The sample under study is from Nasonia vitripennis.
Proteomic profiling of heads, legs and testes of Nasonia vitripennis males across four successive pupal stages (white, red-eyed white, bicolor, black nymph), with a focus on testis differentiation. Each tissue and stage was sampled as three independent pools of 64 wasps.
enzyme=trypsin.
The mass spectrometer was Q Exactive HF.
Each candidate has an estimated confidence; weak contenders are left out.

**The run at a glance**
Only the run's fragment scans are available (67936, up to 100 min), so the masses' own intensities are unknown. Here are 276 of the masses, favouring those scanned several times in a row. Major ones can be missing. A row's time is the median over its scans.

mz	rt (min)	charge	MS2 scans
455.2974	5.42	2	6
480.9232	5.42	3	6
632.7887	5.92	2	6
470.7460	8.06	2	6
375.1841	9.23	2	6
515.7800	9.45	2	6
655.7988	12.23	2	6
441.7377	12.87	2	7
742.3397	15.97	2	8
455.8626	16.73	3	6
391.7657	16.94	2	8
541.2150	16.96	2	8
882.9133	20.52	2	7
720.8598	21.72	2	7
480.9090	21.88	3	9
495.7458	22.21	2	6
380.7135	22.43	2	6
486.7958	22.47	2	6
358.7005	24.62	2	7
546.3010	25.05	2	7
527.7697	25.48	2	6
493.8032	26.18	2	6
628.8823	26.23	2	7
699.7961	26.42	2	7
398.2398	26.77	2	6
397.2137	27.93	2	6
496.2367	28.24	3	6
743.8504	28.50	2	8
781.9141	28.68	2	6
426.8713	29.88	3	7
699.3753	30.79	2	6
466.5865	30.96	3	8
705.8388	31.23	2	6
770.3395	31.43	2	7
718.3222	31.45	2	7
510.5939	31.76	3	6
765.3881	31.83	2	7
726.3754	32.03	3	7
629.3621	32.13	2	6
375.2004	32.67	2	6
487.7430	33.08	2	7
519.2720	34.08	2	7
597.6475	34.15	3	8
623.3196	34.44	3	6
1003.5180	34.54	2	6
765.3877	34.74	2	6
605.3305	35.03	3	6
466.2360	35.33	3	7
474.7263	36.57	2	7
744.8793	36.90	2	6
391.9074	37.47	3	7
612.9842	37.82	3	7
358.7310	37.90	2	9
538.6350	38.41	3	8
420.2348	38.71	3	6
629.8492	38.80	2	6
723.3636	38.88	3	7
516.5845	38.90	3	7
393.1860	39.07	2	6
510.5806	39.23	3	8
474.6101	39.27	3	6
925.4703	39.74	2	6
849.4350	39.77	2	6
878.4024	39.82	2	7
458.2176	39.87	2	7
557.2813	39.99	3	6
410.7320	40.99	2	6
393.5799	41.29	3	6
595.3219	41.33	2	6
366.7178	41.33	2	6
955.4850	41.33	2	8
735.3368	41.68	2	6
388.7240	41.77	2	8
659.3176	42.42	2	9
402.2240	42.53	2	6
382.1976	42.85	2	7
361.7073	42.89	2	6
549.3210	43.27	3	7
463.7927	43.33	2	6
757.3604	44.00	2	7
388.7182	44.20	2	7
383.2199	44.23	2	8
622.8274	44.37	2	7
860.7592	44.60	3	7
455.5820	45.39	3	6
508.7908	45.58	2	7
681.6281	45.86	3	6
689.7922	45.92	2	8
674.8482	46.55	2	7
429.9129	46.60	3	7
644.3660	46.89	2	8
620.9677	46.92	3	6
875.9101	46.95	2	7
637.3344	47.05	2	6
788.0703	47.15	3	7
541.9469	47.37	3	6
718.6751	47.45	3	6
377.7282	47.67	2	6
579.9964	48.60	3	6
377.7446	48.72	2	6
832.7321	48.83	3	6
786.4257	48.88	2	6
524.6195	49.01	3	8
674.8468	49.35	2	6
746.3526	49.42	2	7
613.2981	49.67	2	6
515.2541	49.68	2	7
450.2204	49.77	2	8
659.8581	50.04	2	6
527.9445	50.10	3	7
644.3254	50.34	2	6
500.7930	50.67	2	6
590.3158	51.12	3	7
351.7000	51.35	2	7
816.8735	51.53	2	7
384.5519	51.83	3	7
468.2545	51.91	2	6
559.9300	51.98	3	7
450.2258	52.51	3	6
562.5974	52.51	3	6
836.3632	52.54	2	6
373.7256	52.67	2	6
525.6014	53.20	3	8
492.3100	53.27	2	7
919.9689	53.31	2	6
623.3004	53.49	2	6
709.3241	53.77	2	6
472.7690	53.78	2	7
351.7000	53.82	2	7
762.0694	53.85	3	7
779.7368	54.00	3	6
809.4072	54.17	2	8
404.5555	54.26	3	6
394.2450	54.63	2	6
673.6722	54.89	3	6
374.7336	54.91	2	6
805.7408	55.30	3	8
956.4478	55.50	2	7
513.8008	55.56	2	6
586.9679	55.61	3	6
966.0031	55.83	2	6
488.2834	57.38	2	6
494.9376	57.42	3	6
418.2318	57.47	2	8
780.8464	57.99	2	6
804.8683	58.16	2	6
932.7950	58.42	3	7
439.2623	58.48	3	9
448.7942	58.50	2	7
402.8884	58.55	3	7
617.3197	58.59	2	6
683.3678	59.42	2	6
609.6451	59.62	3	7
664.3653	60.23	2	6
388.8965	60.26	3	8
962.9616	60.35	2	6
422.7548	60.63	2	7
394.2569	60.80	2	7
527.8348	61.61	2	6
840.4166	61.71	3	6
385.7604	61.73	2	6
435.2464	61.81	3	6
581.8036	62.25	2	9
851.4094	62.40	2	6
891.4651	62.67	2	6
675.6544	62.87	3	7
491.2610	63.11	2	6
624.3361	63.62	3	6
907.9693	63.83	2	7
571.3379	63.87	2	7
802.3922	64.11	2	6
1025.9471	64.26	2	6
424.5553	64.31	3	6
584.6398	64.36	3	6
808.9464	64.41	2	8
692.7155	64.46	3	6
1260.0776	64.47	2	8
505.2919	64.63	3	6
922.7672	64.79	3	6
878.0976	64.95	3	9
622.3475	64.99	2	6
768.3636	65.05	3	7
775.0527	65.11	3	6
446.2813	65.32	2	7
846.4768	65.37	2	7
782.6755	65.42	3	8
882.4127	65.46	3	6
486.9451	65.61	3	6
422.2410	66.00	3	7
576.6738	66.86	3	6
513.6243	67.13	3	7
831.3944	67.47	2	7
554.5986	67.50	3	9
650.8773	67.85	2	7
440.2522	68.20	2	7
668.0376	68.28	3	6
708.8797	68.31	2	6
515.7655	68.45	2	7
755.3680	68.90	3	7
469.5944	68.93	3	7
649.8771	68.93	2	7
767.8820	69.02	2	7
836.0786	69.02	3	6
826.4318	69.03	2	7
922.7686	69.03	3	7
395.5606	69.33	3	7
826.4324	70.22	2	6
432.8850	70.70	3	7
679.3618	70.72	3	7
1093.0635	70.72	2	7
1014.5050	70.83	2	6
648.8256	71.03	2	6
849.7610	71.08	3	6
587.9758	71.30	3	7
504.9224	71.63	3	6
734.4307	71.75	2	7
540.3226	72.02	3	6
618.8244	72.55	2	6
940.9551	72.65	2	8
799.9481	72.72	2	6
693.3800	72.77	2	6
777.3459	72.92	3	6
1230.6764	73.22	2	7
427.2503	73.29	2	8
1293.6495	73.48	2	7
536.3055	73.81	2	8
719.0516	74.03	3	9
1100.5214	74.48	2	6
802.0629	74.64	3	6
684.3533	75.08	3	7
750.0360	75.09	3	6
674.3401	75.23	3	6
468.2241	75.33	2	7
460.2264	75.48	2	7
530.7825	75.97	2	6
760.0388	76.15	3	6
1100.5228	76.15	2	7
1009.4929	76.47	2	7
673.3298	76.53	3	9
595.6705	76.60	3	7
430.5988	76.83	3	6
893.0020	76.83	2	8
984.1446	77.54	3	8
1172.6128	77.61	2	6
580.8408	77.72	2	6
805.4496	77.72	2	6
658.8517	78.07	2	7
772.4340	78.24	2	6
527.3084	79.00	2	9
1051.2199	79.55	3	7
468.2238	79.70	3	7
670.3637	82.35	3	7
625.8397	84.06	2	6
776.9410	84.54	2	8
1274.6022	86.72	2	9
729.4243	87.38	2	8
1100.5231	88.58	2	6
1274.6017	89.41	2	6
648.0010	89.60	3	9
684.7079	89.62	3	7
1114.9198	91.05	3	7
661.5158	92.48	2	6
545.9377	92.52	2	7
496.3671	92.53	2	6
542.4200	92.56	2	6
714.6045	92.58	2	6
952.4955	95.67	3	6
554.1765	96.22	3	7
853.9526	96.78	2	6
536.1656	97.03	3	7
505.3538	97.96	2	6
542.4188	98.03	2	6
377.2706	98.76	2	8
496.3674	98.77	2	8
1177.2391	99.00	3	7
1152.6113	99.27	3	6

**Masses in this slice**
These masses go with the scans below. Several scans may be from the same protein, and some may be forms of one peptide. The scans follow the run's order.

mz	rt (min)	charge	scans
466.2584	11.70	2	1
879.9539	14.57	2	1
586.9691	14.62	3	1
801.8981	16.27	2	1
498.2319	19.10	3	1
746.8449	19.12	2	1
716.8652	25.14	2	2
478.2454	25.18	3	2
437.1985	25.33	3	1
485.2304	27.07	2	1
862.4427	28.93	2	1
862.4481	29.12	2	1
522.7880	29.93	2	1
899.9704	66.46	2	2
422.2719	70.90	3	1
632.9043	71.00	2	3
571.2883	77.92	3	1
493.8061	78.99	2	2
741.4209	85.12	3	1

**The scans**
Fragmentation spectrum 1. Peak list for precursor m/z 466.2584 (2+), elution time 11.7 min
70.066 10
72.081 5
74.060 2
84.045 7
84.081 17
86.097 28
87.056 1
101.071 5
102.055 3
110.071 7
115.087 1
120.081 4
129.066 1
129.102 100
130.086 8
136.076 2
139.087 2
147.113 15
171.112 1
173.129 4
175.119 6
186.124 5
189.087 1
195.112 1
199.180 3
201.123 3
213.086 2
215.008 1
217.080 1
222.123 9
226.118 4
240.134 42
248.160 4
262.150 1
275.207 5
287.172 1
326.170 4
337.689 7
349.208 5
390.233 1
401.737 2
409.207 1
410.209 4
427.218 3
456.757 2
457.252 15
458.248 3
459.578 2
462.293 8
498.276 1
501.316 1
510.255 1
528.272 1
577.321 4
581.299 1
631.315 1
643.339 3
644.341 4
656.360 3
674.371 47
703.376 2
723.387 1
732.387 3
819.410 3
Proposed peptide: EKPDLTTK
ID confidence: 0.99
Fragment ions: {"immonium P": 70.066, "immonium T": 74.060, "immonium E-H2O": 84.045, "immonium K-NH3": 84.081, "immonium L/I": 86.097, "a1": 102.055, "y1-H2O": 129.102, "y1-NH3": 130.086, "y1": 147.113, "internal PD": 213.086, "b2-H2O": 240.134, "y2": 248.160, "internal PDL": 326.170, "y6²⁺": 337.689, "y3": 349.208, "y7²⁺": 401.737, "internal PDLT": 427.218, "p-H2O²⁺": 457.252, "y4": 462.293, "y5": 577.321, "y6-H2O": 656.360, "y6": 674.371}

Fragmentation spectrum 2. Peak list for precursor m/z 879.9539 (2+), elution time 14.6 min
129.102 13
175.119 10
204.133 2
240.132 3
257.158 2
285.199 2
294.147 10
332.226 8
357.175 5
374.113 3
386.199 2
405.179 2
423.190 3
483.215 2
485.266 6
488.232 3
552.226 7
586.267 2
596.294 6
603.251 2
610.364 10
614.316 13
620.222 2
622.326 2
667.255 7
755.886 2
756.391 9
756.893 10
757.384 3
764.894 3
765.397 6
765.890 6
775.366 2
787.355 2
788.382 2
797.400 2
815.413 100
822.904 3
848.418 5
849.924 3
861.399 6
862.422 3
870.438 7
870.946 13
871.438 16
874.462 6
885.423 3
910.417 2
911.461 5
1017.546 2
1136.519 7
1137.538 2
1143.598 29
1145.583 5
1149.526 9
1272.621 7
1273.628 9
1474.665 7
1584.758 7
Proposed peptide: KRPLDC(cam)DVENGATKR
ID confidence: 0.90
Fragment ions: {"y1": 175.119, "b2": 285.199, "b5": 610.364, "y7-H2O": 757.384, "p-H2O²⁺": 870.946, "p-NH3²⁺": 871.438, "y8": 874.462, "b7": 885.423, "y10": 1149.526, "y13": 1474.665, "b14": 1584.758}

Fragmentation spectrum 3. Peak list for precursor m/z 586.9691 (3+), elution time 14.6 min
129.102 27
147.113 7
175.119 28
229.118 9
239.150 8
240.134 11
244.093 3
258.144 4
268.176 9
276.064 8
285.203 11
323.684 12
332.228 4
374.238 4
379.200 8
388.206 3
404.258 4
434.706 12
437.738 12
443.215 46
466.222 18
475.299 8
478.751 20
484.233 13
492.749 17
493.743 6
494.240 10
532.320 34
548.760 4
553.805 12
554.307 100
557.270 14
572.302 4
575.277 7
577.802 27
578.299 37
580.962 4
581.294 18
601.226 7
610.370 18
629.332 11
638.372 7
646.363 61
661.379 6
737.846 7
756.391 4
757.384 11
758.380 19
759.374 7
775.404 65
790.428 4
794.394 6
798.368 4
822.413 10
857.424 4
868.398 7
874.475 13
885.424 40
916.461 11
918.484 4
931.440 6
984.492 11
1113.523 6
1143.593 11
Same neutral mass as scan 2, in a different charge state and at about the same time. Shared peaks include scan 2's b2, b5, b7, y1 and y8.
Proposed peptide: KRPLDC(cam)DVENGATKR
ID confidence: 0.99
Fragment ions: {"y1": 175.119, "internal LD": 229.118, "internal EN": 244.093, "b2-NH3": 268.176, "internal DC(cam)": 276.064, "b2": 285.203, "y6²⁺": 323.684, "y7-H2O²⁺": 379.200, "y7²⁺": 388.206, "y3": 404.258, "b7-NH3²⁺": 434.706, "y8²⁺": 437.738, "b7²⁺": 443.215, "y4": 475.299, "b8-NH3²⁺": 484.233, "b8²⁺": 492.749, "y5": 532.320, "b9-NH3²⁺": 548.760, "b9²⁺": 557.270, "p-H2O³⁺": 580.962, "p-NH3³⁺": 581.294, "internal PLDC(cam)D": 601.226, "b5": 610.370, "y6-NH3": 629.332, "y6": 646.363, "y13²⁺": 737.846, "y7-NH3": 758.380, "y7": 775.404, "a7": 857.424, "b7-NH3": 868.398, "y8": 874.475, "b7": 885.424, "b8": 984.492, "b9": 1113.523}

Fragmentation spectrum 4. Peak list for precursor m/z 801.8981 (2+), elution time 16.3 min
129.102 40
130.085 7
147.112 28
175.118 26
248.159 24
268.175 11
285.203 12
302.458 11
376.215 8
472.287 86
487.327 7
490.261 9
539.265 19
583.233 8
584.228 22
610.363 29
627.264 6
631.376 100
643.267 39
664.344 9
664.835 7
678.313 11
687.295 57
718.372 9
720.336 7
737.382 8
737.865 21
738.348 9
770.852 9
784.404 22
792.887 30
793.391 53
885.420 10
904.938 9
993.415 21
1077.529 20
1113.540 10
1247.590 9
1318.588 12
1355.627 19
Compared with scan 3, the neutral mass is about 156.10 Da lighter. Shared peaks include that scan's b2, b5, b7 and b9. Moved by the same mass: that scan's y3 to 248.159 (y2 here), y5 to 376.215 (y4 here), y6 to 490.261 (y5 here), y8 to 718.372 (y7 here).
Proposed peptide: KRPLDC(cam)DVENGATK
ID confidence: 0.99
Fragment ions: {"y1-H2O": 129.102, "y1-NH3": 130.085, "y1": 147.112, "y2": 248.159, "b2-NH3": 268.175, "b2": 285.203, "y4": 376.215, "y5": 490.261, "b5": 610.363, "b12²⁺": 678.313, "y7": 718.372, "b13-NH3²⁺": 720.336, "p-H2O²⁺": 792.887, "p-NH3²⁺": 793.391, "b7": 885.420, "y9": 993.415, "b9": 1113.540, "y12": 1318.588, "b12": 1355.627}

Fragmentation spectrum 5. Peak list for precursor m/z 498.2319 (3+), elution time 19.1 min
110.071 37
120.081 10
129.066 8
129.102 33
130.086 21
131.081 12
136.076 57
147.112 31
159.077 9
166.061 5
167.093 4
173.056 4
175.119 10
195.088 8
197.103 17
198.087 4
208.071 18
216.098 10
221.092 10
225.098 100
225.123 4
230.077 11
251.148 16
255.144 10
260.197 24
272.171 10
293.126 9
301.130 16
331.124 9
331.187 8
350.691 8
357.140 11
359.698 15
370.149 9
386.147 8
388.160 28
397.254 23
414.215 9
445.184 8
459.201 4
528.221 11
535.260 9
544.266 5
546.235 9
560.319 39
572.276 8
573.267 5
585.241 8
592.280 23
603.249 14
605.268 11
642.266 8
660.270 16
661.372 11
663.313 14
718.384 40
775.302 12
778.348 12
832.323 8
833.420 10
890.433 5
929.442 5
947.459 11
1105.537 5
Proposed peptide: SHYGTGGDGTYHLK
ID confidence: 0.99
Fragment ions: {"immonium H": 110.071, "y1-H2O": 129.102, "y1-NH3": 130.086, "internal GT-CO": 131.081, "immonium Y": 136.076, "y1": 147.112, "internal GT": 159.077, "internal GD": 173.056, "a2": 197.103, "internal GTG-H2O": 198.087, "internal GTG": 216.098, "internal YG": 221.092, "b2": 225.098, "internal GGD": 230.077, "internal HL": 251.148, "y2": 260.197, "b6-H2O²⁺": 293.126, "internal HY": 301.130, "internal TGGD": 331.124, "y5²⁺": 331.187, "y6-H2O²⁺": 350.691, "y6²⁺": 359.698, "b3-H2O": 370.149, "b3": 388.160, "y3": 397.254, "internal YHL": 414.215, "b4": 445.184, "internal HYGT": 459.201, "b5-H2O": 528.221, "y11-H2O²⁺": 544.266, "b5": 546.235, "y4": 560.319, "b6-H2O": 585.241, "b6": 603.249, "b7-H2O": 642.266, "b7": 660.270, "y5": 661.372, "y6": 718.384, "b8": 775.302, "b9": 832.323, "y7": 833.420, "y8": 890.433, "y9-H2O": 929.442, "y9": 947.459, "y11": 1105.537}

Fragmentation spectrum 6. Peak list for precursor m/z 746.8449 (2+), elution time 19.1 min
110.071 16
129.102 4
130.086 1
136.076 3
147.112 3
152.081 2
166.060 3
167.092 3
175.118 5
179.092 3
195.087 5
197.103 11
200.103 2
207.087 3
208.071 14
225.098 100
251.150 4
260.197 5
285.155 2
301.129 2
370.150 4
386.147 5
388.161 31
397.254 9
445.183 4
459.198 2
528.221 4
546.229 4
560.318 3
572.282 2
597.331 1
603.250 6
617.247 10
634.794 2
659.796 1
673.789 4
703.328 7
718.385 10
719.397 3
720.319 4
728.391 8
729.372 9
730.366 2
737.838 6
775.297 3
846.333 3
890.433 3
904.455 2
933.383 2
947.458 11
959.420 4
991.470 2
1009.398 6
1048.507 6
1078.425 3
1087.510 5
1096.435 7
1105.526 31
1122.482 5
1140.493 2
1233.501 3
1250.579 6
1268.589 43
Same neutral mass as scan 5, in a different charge state and at about the same time. The peaks in common include that scan's y1, y2, y3, y4, y6, y8, y9 and y11.
Proposed peptide: SHYGTGGDGTYHLK
ID confidence: 0.99
Fragment ions: {"immonium H": 110.071, "y1-H2O": 129.102, "y1-NH3": 130.086, "immonium Y": 136.076, "y1": 147.112, "a2": 197.103, "b2-H2O": 207.087, "b2": 225.098, "internal HL": 251.150, "y2": 260.197, "internal HY": 301.129, "b3-H2O": 370.150, "b3": 388.161, "y3": 397.254, "b4": 445.183, "internal HYGT": 459.198, "b5-H2O": 528.221, "b5": 546.229, "y4": 560.318, "b6": 603.250, "b12²⁺": 617.247, "y12²⁺": 634.794, "b13²⁺": 673.789, "y13²⁺": 703.328, "y6": 718.385, "p-H2O²⁺": 737.838, "b8": 775.297, "y8": 890.433, "y9": 947.458, "y10": 1048.507, "b11-H2O": 1078.425, "y11-H2O": 1087.510, "b11": 1096.435, "y11": 1105.526, "b12": 1233.501, "y12-H2O": 1250.579, "y12": 1268.589}

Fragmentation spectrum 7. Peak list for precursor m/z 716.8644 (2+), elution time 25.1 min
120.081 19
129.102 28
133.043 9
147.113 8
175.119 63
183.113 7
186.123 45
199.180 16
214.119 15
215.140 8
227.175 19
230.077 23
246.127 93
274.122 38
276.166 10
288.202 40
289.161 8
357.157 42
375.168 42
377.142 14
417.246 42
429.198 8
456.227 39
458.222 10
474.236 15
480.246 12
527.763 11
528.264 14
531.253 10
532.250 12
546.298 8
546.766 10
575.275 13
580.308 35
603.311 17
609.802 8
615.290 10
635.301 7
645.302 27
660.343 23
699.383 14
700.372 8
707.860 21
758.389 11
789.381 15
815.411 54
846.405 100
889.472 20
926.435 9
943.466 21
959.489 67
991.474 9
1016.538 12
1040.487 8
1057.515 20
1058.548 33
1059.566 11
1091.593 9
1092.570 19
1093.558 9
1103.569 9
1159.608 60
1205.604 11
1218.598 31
Proposed peptide: C(cam)ITVIGEKENNR
ID confidence: 0.99
Fragment ions: {"a1": 133.043, "y1": 175.119, "internal IT": 215.140, "a2": 246.127, "b2": 274.122, "y2": 289.161, "b3-H2O": 357.157, "b3": 375.168, "b4-H2O": 456.227, "b4": 474.236, "y8²⁺": 480.246, "y4": 532.250, "y10²⁺": 580.308, "y5": 660.343, "p-H2O²⁺": 707.860, "y6": 789.381, "y7": 846.405, "y8": 959.489, "y9": 1058.548, "y10": 1159.608}

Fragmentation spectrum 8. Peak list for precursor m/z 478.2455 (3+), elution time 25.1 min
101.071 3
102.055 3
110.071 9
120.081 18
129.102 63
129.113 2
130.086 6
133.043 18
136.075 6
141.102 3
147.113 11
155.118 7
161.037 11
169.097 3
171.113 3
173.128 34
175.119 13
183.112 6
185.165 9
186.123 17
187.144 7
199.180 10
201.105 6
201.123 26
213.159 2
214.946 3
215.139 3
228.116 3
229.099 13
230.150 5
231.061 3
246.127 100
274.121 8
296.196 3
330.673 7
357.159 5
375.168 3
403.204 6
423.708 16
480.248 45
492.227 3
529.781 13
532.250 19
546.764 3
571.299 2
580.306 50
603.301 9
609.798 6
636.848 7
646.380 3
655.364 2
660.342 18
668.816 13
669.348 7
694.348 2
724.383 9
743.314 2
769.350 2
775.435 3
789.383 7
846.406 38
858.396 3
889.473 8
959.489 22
Same neutral mass as scan 7, at another charge and at about the same time. Shared peaks include scan 7's y1, y4, y5, y6, y7, y8, y8²⁺ and y10²⁺.
Proposed peptide: C(cam)ITVIGEKENNR
ID confidence: 0.99
Fragment ions: {"immonium E": 102.055, "immonium R": 129.113, "a1": 133.043, "internal IG": 171.113, "internal TV-CO": 173.128, "y1": 175.119, "internal TV-H2O": 183.112, "internal VI-CO": 185.165, "internal IT-CO": 187.144, "internal TV": 201.123, "internal VI": 213.159, "internal IT": 215.139, "a2": 246.127, "b2": 274.121, "y5²⁺": 330.673, "b3-H2O": 357.159, "b3": 375.168, "y3": 403.204, "y7²⁺": 423.708, "y8²⁺": 480.248, "y9²⁺": 529.781, "y4": 532.250, "y10-H2O²⁺": 571.299, "y10²⁺": 580.306, "y11²⁺": 636.848, "y5": 660.342, "y6": 789.383, "y7": 846.406, "y8": 959.489}

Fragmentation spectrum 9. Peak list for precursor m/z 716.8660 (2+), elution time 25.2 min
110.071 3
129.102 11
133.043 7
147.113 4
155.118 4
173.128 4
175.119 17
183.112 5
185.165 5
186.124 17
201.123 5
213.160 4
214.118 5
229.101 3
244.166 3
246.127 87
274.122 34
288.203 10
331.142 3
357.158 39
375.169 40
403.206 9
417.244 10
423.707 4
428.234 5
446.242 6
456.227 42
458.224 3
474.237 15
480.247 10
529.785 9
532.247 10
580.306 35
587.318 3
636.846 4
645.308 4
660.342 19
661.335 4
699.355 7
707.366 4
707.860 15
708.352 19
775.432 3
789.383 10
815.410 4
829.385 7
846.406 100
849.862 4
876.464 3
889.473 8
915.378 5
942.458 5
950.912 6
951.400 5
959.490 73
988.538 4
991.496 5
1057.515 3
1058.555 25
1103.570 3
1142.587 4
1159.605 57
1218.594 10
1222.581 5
The same neutral mass as scan 8, at another charge and at about the same time. Recurring here: that scan's y6, y7, y7²⁺, y8, y8²⁺, y9²⁺, y10²⁺ and y11²⁺.
Proposed peptide: C(cam)ITVIGEKENNR
ID confidence: 0.99
Fragment ions: {"a1": 133.043, "internal TV-CO": 173.128, "y1": 175.119, "internal TV-H2O": 183.112, "internal VI-CO": 185.165, "internal TV": 201.123, "internal VI": 213.160, "a2": 246.127, "b2": 274.122, "b3-H2O": 357.158, "b3": 375.169, "y3": 403.206, "y7²⁺": 423.707, "a4": 446.242, "b4-H2O": 456.227, "b4": 474.237, "y8²⁺": 480.247, "y9²⁺": 529.785, "y4": 532.247, "y10²⁺": 580.306, "b5": 587.318, "y11²⁺": 636.846, "y5": 660.342, "p-H2O²⁺": 707.860, "p-NH3²⁺": 708.352, "y6": 789.383, "y7-NH3": 829.385, "y7": 846.406, "y8-NH3": 942.458, "y8": 959.490, "y9": 1058.555, "y10-NH3": 1142.587, "y10": 1159.605}

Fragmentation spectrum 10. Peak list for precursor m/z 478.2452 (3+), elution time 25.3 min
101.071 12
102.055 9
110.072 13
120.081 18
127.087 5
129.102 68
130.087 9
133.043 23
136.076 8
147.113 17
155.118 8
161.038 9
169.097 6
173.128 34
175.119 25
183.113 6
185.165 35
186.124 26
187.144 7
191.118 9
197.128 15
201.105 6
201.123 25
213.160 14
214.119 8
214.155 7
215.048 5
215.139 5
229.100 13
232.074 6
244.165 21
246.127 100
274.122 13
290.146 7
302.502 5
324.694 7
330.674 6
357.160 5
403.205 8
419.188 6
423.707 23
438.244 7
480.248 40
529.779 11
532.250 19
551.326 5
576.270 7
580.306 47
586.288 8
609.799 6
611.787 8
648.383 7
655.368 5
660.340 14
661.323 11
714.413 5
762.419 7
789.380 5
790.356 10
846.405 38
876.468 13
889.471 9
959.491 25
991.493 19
Same neutral mass as scan 7, in a different charge state and at about the same time. Shared peaks include scan 7's y1, y4, y5, y6, y7, y8, y8²⁺ and y10²⁺.
Proposed peptide: C(cam)ITVIGEKENNR
ID confidence: 0.99
Fragment ions: {"immonium E": 102.055, "a1": 133.043, "internal TV-CO": 173.128, "y1": 175.119, "internal TV-H2O": 183.113, "internal VI-CO": 185.165, "internal IT-CO": 187.144, "internal IT-H2O": 197.128, "internal TV": 201.123, "internal VI": 213.160, "internal IT": 215.139, "a2": 246.127, "b2": 274.122, "y5²⁺": 330.674, "b3-H2O": 357.160, "y3": 403.205, "y7²⁺": 423.707, "y8²⁺": 480.248, "y9²⁺": 529.779, "y4": 532.250, "y10²⁺": 580.306, "y5": 660.340, "y6": 789.380, "y7": 846.405, "y8": 959.491}

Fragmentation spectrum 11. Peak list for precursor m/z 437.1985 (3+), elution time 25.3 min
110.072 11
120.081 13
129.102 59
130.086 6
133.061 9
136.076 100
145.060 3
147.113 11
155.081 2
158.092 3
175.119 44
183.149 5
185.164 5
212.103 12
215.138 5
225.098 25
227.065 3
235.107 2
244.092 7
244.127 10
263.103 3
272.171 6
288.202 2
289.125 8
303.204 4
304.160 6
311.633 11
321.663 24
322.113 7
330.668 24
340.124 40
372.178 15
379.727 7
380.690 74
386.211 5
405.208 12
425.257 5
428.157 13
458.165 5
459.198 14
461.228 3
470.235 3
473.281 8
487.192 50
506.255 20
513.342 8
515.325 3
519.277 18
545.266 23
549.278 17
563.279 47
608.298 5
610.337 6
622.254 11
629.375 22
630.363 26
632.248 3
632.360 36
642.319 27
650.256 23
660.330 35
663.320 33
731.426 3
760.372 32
Proposed peptide: SHDFYPGTTER
ID confidence: 0.99
Fragment ions: {"immonium H": 110.072, "immonium F": 120.081, "immonium Y": 136.076, "internal PG": 155.081, "y1-NH3": 158.092, "y1": 175.119, "b2": 225.098, "internal DF-CO": 235.107, "internal DF": 263.103, "y2": 304.160, "y6-H2O²⁺": 321.663, "b3-H2O": 322.113, "y6²⁺": 330.668, "b3": 340.124, "y3": 405.208, "a4": 459.198, "b4": 487.192, "y4": 506.255, "y5-H2O": 545.266, "y5": 563.279, "b5-H2O": 632.248, "y6-H2O": 642.319, "b5": 650.256, "y6": 660.330}

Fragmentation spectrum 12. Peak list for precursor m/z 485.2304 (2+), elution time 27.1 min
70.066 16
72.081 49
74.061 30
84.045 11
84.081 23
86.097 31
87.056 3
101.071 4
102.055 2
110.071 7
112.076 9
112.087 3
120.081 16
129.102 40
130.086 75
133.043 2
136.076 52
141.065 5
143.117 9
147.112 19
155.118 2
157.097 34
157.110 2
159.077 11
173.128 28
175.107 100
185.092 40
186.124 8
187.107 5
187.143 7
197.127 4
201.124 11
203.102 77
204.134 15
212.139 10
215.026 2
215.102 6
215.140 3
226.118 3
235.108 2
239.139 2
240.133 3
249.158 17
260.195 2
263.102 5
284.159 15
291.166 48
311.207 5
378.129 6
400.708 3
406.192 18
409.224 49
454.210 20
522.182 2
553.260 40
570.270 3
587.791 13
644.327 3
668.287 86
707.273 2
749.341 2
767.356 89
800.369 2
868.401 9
Proposed peptide: TTVDFDSGK
ID confidence: 0.99
Fragment ions: {"immonium V": 72.081, "a1": 74.061, "immonium K-NH3": 84.081, "immonium F": 120.081, "y1-H2O": 129.102, "y1-NH3": 130.086, "y1": 147.112, "internal TV-CO": 173.128, "a2": 175.107, "b2-H2O": 185.092, "y2-H2O": 186.124, "y2-NH3": 187.107, "internal TV": 201.124, "b2": 203.102, "y2": 204.134, "internal VD": 215.102, "internal DF-CO": 235.108, "internal DF": 263.102, "b3-H2O": 284.159, "y3": 291.166, "internal DFD": 378.129, "y4": 406.192, "y5": 553.260, "y6": 668.287, "y7-H2O": 749.341, "y7": 767.356, "y8": 868.401}

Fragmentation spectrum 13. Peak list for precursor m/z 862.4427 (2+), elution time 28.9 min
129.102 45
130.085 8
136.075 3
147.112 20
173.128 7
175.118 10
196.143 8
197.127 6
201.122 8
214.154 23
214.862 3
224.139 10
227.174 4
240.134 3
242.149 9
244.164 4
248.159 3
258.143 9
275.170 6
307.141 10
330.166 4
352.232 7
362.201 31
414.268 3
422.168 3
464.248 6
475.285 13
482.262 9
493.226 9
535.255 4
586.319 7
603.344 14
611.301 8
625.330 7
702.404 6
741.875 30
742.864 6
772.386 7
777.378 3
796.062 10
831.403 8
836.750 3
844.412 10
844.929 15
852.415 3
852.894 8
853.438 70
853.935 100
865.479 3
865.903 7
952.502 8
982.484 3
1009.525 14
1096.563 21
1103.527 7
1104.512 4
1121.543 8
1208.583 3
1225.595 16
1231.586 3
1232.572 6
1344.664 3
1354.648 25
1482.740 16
Proposed peptide: QIKEESGSYVQISQK
ID confidence: 0.99
Fragment ions: {"y1-H2O": 129.102, "y1-NH3": 130.085, "immonium Y": 136.075, "y1": 147.112, "internal IS-CO": 173.128, "internal IS": 201.122, "a2": 214.154, "b2-H2O": 224.139, "b2": 242.149, "y2-NH3": 258.143, "y2": 275.170, "b3-H2O": 352.232, "y3": 362.201, "y4": 475.285, "b4-NH3": 482.262, "y5-NH3": 586.319, "y5": 603.344, "b5-NH3": 611.301, "y6": 702.404, "y13²⁺": 741.875, "b7": 772.386, "p-H2O²⁺": 853.438, "p-NH3²⁺": 853.935, "y7": 865.479, "y8": 952.502, "y9": 1009.525, "y10": 1096.563, "b10-H2O": 1103.527, "b10-NH3": 1104.512, "b10": 1121.543, "y11-NH3": 1208.583, "y11": 1225.595, "b11-H2O": 1231.586, "b11-NH3": 1232.572, "b12-H2O": 1344.664, "y12": 1354.648, "y13": 1482.740}

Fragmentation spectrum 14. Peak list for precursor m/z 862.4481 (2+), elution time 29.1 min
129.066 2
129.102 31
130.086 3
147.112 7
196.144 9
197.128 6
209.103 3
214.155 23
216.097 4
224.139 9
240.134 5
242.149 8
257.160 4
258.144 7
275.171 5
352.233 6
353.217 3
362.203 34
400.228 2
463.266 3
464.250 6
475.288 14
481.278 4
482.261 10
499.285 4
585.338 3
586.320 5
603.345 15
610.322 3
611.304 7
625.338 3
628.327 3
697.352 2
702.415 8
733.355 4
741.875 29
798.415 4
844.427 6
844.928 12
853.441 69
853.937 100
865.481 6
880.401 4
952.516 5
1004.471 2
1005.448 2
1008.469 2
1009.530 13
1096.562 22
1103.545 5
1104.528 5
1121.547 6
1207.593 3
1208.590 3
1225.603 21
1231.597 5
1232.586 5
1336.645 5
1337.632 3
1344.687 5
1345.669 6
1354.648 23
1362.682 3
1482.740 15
Same precursor as scan 13 and at about the same time. Recurring here: that scan's y7, y8, y9, y10, y11, y12, y13 and y13²⁺.
Proposed peptide: QIKEESGSYVQISQK
ID confidence: 0.99
Fragment ions: {"y1-H2O": 129.102, "y1-NH3": 130.086, "y1": 147.112, "a2": 214.155, "internal SQ": 216.097, "b2-H2O": 224.139, "b2": 242.149, "y2-H2O": 257.160, "y2-NH3": 258.144, "y2": 275.171, "b3-H2O": 352.233, "b3-NH3": 353.217, "y3": 362.203, "y4": 475.288, "b4-H2O": 481.278, "b4-NH3": 482.261, "b4": 499.285, "y5-H2O": 585.338, "y5-NH3": 586.320, "y5": 603.345, "b5-H2O": 610.322, "b5-NH3": 611.304, "b5": 628.327, "b6-H2O": 697.352, "y6": 702.415, "y13-NH3²⁺": 733.355, "y13²⁺": 741.875, "y14²⁺": 798.415, "p-H2O²⁺": 853.441, "p-NH3²⁺": 853.937, "y7": 865.481, "y8": 952.516, "b9-H2O": 1004.471, "b9-NH3": 1005.448, "y9": 1009.530, "y10": 1096.562, "b10-H2O": 1103.545, "b10-NH3": 1104.528, "b10": 1121.547, "y11-H2O": 1207.593, "y11-H2O M+1": 1208.590, "y11": 1225.603, "b11-H2O": 1231.597, "b11-NH3": 1232.586, "y12-H2O": 1336.645, "b12-H2O": 1344.687, "b12-NH3": 1345.669, "y12": 1354.648, "b12": 1362.682, "y13": 1482.740}

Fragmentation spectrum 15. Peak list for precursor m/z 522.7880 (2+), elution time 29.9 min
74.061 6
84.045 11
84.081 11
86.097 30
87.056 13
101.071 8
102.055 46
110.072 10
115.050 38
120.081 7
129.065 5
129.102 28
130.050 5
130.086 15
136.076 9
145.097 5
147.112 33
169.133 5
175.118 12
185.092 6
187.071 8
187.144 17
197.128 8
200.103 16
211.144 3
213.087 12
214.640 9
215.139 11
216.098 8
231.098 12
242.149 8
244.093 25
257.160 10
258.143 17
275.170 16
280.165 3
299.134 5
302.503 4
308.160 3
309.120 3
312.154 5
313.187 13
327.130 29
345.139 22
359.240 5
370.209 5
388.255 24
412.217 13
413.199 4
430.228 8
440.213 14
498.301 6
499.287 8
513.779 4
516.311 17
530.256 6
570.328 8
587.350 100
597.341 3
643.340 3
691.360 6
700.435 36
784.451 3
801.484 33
Proposed peptide: GGETIAQLQK
ID confidence: 0.99
Fragment ions: {"immonium T": 74.061, "immonium E-H2O": 84.045, "immonium K-NH3": 84.081, "immonium L/I": 86.097, "a2": 87.056, "immonium Q": 101.071, "immonium E": 102.055, "b2": 115.050, "y1-H2O": 129.102, "y1-NH3": 130.086, "y1": 147.112, "internal GE": 187.071, "internal TI-CO": 187.144, "internal TI-H2O": 197.128, "internal AQ": 200.103, "internal ET-H2O": 213.087, "internal TI": 215.139, "a3": 216.098, "internal ET": 231.098, "internal QL": 242.149, "b3": 244.093, "y2-H2O": 257.160, "y2-NH3": 258.143, "y2": 275.170, "internal IAQ": 313.187, "b4-H2O": 327.130, "b4": 345.139, "internal QLQ": 370.209, "y3": 388.255, "b5-H2O": 440.213, "y4-H2O": 498.301, "y4-NH3": 499.287, "p-H2O²⁺": 513.779, "y4": 516.311, "y5-NH3": 570.328, "y5": 587.350, "y6": 700.435, "y7-NH3": 784.451, "y7": 801.484}

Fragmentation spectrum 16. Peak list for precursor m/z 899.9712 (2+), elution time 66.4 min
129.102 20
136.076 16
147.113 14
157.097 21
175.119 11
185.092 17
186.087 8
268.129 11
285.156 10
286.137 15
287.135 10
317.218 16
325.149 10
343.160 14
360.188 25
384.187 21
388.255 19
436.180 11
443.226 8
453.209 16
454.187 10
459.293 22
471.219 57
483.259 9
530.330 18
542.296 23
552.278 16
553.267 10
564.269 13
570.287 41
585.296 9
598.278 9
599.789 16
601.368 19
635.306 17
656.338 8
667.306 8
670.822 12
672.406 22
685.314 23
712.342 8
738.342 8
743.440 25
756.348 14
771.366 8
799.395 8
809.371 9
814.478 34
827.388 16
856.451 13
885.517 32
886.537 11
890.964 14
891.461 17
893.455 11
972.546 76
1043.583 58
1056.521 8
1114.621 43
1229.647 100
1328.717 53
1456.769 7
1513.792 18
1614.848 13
Proposed peptide: SPTGQVDAASAAAAAAAAGIK
ID confidence: 0.99
Fragment ions: {"y1-H2O": 129.102, "y1": 147.113, "a2": 157.097, "b2": 185.092, "internal GQ": 186.087, "b3-H2O": 268.129, "internal GQV": 285.156, "b3": 286.137, "internal TGQ": 287.135, "y3": 317.218, "b4-H2O": 325.149, "b4": 343.160, "internal PTGQ": 384.187, "y4": 388.255, "a5": 443.226, "b5-H2O": 453.209, "y5": 459.293, "b5": 471.219, "internal PTGQV": 483.259, "y6": 530.330, "a6": 542.296, "b6-H2O": 552.278, "b6": 570.287, "y7": 601.368, "b7-H2O": 667.306, "y8": 672.406, "b7": 685.314, "b8-H2O": 738.342, "y9": 743.440, "b8": 756.348, "a9": 799.395, "b9-H2O": 809.371, "y10": 814.478, "b9": 827.388, "y20²⁺": 856.451, "y11": 885.517, "p-H2O²⁺": 890.964, "p-NH3²⁺": 891.461, "y12": 972.546, "y13": 1043.583, "y14": 1114.621, "y15": 1229.647, "y16": 1328.717, "y17": 1456.769, "y18": 1513.792, "y19": 1614.848}

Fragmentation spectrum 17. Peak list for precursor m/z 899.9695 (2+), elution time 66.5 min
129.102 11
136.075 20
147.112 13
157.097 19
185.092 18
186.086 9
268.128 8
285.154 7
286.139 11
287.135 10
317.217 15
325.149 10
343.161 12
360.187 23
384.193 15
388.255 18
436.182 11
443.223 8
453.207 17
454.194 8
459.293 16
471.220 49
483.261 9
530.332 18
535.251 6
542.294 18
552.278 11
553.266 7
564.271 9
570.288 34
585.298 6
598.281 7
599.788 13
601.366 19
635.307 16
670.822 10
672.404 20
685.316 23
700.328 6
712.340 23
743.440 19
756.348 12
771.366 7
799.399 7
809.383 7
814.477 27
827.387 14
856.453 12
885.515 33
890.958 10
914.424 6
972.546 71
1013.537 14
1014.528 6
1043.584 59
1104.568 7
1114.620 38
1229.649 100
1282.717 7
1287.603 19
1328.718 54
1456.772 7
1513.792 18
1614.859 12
Same precursor as scan 16 and at about the same time. Recurring here: scan 16's y12, y13, y14, y15, y16, y17, y18 and y20²⁺.
Proposed peptide: SPTGQVDAASAAAAAAAAGIK
ID confidence: 0.99
Fragment ions: {"y1-H2O": 129.102, "y1": 147.112, "a2": 157.097, "b2": 185.092, "internal GQ": 186.086, "b3-H2O": 268.128, "internal GQV": 285.154, "b3": 286.139, "internal TGQ": 287.135, "y3": 317.217, "b4-H2O": 325.149, "b4": 343.161, "y4": 388.255, "a5": 443.223, "b5-H2O": 453.207, "b5-NH3": 454.194, "y5": 459.293, "b5": 471.220, "y6": 530.332, "a6": 542.294, "b6-H2O": 552.278, "b6-NH3": 553.266, "b6": 570.288, "internal PTGQVD": 598.281, "y7": 601.366, "y8": 672.404, "b7": 685.316, "y9": 743.440, "b8": 756.348, "a9": 799.399, "b9-H2O": 809.383, "y10": 814.477, "b9": 827.387, "y20²⁺": 856.453, "y11": 885.515, "p-H2O²⁺": 890.958, "b10": 914.424, "y12": 972.546, "y13": 1043.584, "y14": 1114.620, "y15": 1229.649, "y16": 1328.718, "y17": 1456.772, "y18": 1513.792}

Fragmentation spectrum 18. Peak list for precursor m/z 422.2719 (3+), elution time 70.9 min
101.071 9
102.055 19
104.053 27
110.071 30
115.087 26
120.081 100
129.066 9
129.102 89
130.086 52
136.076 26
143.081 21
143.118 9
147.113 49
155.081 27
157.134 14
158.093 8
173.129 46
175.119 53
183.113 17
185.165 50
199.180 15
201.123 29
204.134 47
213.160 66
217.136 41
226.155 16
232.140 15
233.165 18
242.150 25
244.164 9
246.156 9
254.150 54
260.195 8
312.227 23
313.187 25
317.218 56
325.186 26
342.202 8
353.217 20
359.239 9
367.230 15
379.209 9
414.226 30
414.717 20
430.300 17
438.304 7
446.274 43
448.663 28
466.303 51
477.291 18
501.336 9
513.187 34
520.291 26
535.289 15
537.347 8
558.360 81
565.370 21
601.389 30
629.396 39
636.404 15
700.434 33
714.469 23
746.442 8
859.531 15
Proposed peptide: VLVPGVAAGAIIGK
ID confidence: 0.99
Fragment ions: {"y1-H2O": 129.102, "y1-NH3": 130.086, "y1": 147.113, "a2": 185.165, "y2": 204.134, "b2": 213.160, "internal VAA": 242.150, "internal VPG": 254.150, "b3": 312.227, "internal AGAI": 313.187, "y3": 317.218, "internal PGVA": 325.186, "internal VPGV": 353.217, "internal LVPG": 367.230, "y4": 430.300, "a5": 438.304, "b5": 466.303, "y11²⁺": 477.291, "y5": 501.336, "y6": 558.360, "b6": 565.370, "y7": 629.396, "b7": 636.404, "y8": 700.434}

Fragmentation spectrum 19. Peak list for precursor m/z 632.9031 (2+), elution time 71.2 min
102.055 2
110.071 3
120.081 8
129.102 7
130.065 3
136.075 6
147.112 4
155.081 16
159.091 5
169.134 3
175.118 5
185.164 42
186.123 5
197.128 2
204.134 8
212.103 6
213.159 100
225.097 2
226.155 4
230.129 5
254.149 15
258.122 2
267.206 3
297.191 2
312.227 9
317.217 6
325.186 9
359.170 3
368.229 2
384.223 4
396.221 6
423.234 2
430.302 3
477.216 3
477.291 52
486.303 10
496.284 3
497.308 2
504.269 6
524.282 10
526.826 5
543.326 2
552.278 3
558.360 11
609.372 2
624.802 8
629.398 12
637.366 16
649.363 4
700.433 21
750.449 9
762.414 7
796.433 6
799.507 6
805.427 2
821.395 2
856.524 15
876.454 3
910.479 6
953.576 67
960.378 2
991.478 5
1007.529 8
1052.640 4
The same neutral mass as scan 18, in a different charge state and at about the same time. Shared peaks include scan 18's y1, y2, y3, y4, y6, y7, y8 and y11²⁺.
Proposed peptide: VLVPGVAAGAIIGK
ID confidence: 0.99
Fragment ions: {"y1-H2O": 129.102, "y1": 147.112, "internal PG": 155.081, "internal VP-CO": 169.134, "a2": 185.164, "y2-H2O": 186.123, "internal VP": 197.128, "y2": 204.134, "b2": 213.159, "internal VPG": 254.149, "b3": 312.227, "y3": 317.217, "internal PGVA": 325.186, "internal PGVAA": 396.221, "y4": 430.302, "y11²⁺": 477.291, "y12²⁺": 526.826, "y6": 558.360, "y7": 629.398, "y8": 700.433, "y9": 799.507, "y10": 856.524, "y11": 953.576, "y12": 1052.640}

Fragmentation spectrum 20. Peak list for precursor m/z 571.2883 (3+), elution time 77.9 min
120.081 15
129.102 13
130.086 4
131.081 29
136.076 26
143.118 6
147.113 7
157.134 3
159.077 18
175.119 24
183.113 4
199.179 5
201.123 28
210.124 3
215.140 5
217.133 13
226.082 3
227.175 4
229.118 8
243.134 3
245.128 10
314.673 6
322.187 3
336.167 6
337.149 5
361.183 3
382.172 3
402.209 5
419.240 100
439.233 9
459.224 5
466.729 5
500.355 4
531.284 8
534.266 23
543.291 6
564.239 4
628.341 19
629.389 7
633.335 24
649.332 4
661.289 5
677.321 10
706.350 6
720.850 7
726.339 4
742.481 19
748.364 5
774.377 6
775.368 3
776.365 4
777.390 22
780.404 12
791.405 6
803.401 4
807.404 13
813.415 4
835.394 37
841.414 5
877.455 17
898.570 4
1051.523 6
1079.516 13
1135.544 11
Proposed peptide: SALDRYEPFVDPFR
ID confidence: 0.99
Fragment ions: {"immonium F": 120.081, "a2": 131.081, "immonium Y": 136.076, "b2": 159.077, "y1": 175.119, "internal LD-CO": 201.123, "y3²⁺": 210.124, "internal PF-CO": 217.133, "internal LD": 229.118, "internal PF": 245.128, "y2": 322.187, "y3-NH3": 402.209, "y3": 419.240, "y7²⁺": 439.233, "internal PFVD": 459.224, "b8²⁺": 466.729, "y4": 534.266, "b5": 543.291, "internal DRYE": 564.239, "y5": 633.335, "b6": 706.350, "y11²⁺": 720.850, "y12²⁺": 777.390, "y6": 780.404, "a7": 807.404, "b7": 835.394, "y7": 877.455, "a9": 1051.523, "b9": 1079.516}

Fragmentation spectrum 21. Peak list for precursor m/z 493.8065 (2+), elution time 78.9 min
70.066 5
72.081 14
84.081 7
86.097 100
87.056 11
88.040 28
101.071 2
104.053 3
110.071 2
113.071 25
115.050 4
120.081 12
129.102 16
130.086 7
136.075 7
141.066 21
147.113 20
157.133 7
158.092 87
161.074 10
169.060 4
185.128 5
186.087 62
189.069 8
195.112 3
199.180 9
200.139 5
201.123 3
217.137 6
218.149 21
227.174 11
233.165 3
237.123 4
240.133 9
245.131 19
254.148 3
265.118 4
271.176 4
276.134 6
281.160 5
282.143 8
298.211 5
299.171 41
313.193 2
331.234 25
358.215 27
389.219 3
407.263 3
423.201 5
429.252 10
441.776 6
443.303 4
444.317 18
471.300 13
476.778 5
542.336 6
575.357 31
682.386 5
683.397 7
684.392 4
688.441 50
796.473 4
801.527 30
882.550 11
Proposed peptide: NALLMILAK
ID confidence: 0.99
Fragment ions: {"immonium K-NH3": 84.081, "immonium L/I": 86.097, "a1": 87.056, "immonium M": 104.053, "y1-H2O": 129.102, "y1-NH3": 130.086, "y1": 147.113, "internal AL-CO": 157.133, "a2": 158.092, "b2-NH3": 169.060, "internal AL": 185.128, "b2": 186.087, "internal LL-CO": 199.180, "y2-H2O": 200.139, "y2-NH3": 201.123, "internal LM-CO": 217.137, "y2": 218.149, "internal LL": 227.174, "internal LM": 245.131, "a3": 271.176, "b3-H2O": 281.160, "b3-NH3": 282.143, "internal ALL": 298.211, "b3": 299.171, "y3": 331.234, "internal LLM": 358.215, "internal ALLM": 429.252, "y4": 444.317, "internal LLMI": 471.300, "y5": 575.357, "y6": 688.441, "y7": 801.527}

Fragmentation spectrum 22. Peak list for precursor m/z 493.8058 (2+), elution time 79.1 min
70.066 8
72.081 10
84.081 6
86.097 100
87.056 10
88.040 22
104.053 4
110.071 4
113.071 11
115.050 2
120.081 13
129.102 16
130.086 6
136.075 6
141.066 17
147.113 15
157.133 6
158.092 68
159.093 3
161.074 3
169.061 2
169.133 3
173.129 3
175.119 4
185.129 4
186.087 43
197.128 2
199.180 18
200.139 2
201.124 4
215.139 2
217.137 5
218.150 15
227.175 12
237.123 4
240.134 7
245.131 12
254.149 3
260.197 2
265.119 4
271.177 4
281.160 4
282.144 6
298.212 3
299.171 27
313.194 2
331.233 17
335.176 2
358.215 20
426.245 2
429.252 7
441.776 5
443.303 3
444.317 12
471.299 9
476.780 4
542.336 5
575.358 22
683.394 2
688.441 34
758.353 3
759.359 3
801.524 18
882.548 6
Same precursor as scan 21 and at about the same time. Shared peaks include scan 21's b3, y1, y2, y3, y4, y5, y6 and y7.
Proposed peptide: NALLMILAK
ID confidence: 0.99
Fragment ions: {"immonium K-NH3": 84.081, "immonium L/I": 86.097, "a1": 87.056, "immonium M": 104.053, "y1-H2O": 129.102, "y1-NH3": 130.086, "y1": 147.113, "internal AL-CO": 157.133, "a2": 158.092, "a2 M+1": 159.093, "b2-NH3": 169.061, "internal AL": 185.129, "b2": 186.087, "internal LL-CO": 199.180, "y2-H2O": 200.139, "y2-NH3": 201.124, "internal LM-CO": 217.137, "y2": 218.150, "internal LL": 227.175, "internal LM": 245.131, "a3": 271.177, "b3-H2O": 281.160, "b3-NH3": 282.144, "internal ALL": 298.212, "b3": 299.171, "y3": 331.233, "internal LLM": 358.215, "internal ALLM": 429.252, "y4": 444.317, "internal LLMI": 471.299, "y5": 575.358, "y6": 688.441, "y7": 801.524}

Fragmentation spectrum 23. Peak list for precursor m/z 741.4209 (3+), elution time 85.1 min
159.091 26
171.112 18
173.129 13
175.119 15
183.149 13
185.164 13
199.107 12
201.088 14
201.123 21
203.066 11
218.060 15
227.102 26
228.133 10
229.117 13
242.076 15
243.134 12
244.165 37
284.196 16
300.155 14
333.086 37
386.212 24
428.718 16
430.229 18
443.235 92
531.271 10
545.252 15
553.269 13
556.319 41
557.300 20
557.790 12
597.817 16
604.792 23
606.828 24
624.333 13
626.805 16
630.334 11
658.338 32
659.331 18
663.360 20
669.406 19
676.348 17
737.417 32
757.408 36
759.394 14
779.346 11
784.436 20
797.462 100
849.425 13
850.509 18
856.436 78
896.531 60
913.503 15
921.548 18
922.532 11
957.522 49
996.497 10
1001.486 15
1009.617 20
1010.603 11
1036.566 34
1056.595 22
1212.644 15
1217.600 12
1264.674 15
Proposed peptide: EGKKDIEIAEVIVGAILGPGGR as its M+1 isotope
ID confidence: 0.90
Fragment ions: {"y1": 175.119, "internal VGA": 228.133, "internal ILG": 284.196, "internal AEV": 300.155, "y4": 386.212, "y5": 443.235, "y6": 556.319, "b10²⁺": 557.300, "b11-H2O²⁺": 597.817, "b11²⁺": 606.828, "b12²⁺": 663.360, "y7": 669.406, "y9": 797.462, "y10": 896.531, "b8": 913.503, "y11": 1009.617, "b11": 1212.644}

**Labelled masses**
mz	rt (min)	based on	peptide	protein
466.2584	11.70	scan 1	EKPDLTTK	K Homology domain-containing protein (A0A7M7HCV5)
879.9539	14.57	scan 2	KRPLDC(cam)DVENGATKR	K Homology domain-containing protein (A0A7M7HCV5)
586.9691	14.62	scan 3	KRPLDC(cam)DVENGATKR	K Homology domain-containing protein (A0A7M7HCV5)
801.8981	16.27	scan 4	KRPLDC(cam)DVENGATK	K Homology domain-containing protein (A0A7M7HCV5)
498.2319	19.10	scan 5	SHYGTGGDGTYHLK	K Homology domain-containing protein (A0A7M7HCV5)
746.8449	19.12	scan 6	SHYGTGGDGTYHLK	K Homology domain-containing protein (A0A7M7HCV5)
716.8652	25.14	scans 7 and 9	C(cam)ITVIGEKENNR	K Homology domain-containing protein (A0A7M7HCV5)
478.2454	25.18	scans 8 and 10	C(cam)ITVIGEKENNR	K Homology domain-containing protein (A0A7M7HCV5)
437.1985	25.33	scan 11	SHDFYPGTTER	K Homology domain-containing protein (A0A7M7HCV5)
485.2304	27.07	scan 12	TTVDFDSGK	K Homology domain-containing protein (A0A7M7HCV5)
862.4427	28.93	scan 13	QIKEESGSYVQISQK	K Homology domain-containing protein (A0A7M7HCV5)
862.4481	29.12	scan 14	QIKEESGSYVQISQK	K Homology domain-containing protein (A0A7M7HCV5)
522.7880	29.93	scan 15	GGETIAQLQK	K Homology domain-containing protein (A0A7M7HCV5)
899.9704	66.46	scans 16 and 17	SPTGQVDAASAAAAAAAAGIK	K Homology domain-containing protein (A0A7M7HCV5)
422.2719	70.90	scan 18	VLVPGVAAGAIIGK	K Homology domain-containing protein (A0A7M7HCV5)
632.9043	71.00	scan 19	VLVPGVAAGAIIGK	K Homology domain-containing protein (A0A7M7HCV5)
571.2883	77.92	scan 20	SALDRYEPFVDPFR	K Homology domain-containing protein (A0A7M7HCV5)
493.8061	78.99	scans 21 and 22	NALLMILAK	K Homology domain-containing protein (A0A7M7HCV5)
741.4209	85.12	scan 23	EGKKDIEIAEVIVGAILGPGGR as its M+1 isotope	K Homology domain-containing protein (A0A7M7HCV5)

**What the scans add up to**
- Scans 1, 2, 3, 4, 5, 6, 7, 8, 9, 10, 11, 12, 13, 14, 15, 16, 17, 18, 19, 20, 21, 22 and 23: 14 peptides of K Homology domain-containing protein (A0A7M7HCV5). These scans cover residues 20-72, 83-93, 117-133, 164-178, 188-208, 376-389 and 422-464 of its 532 residues.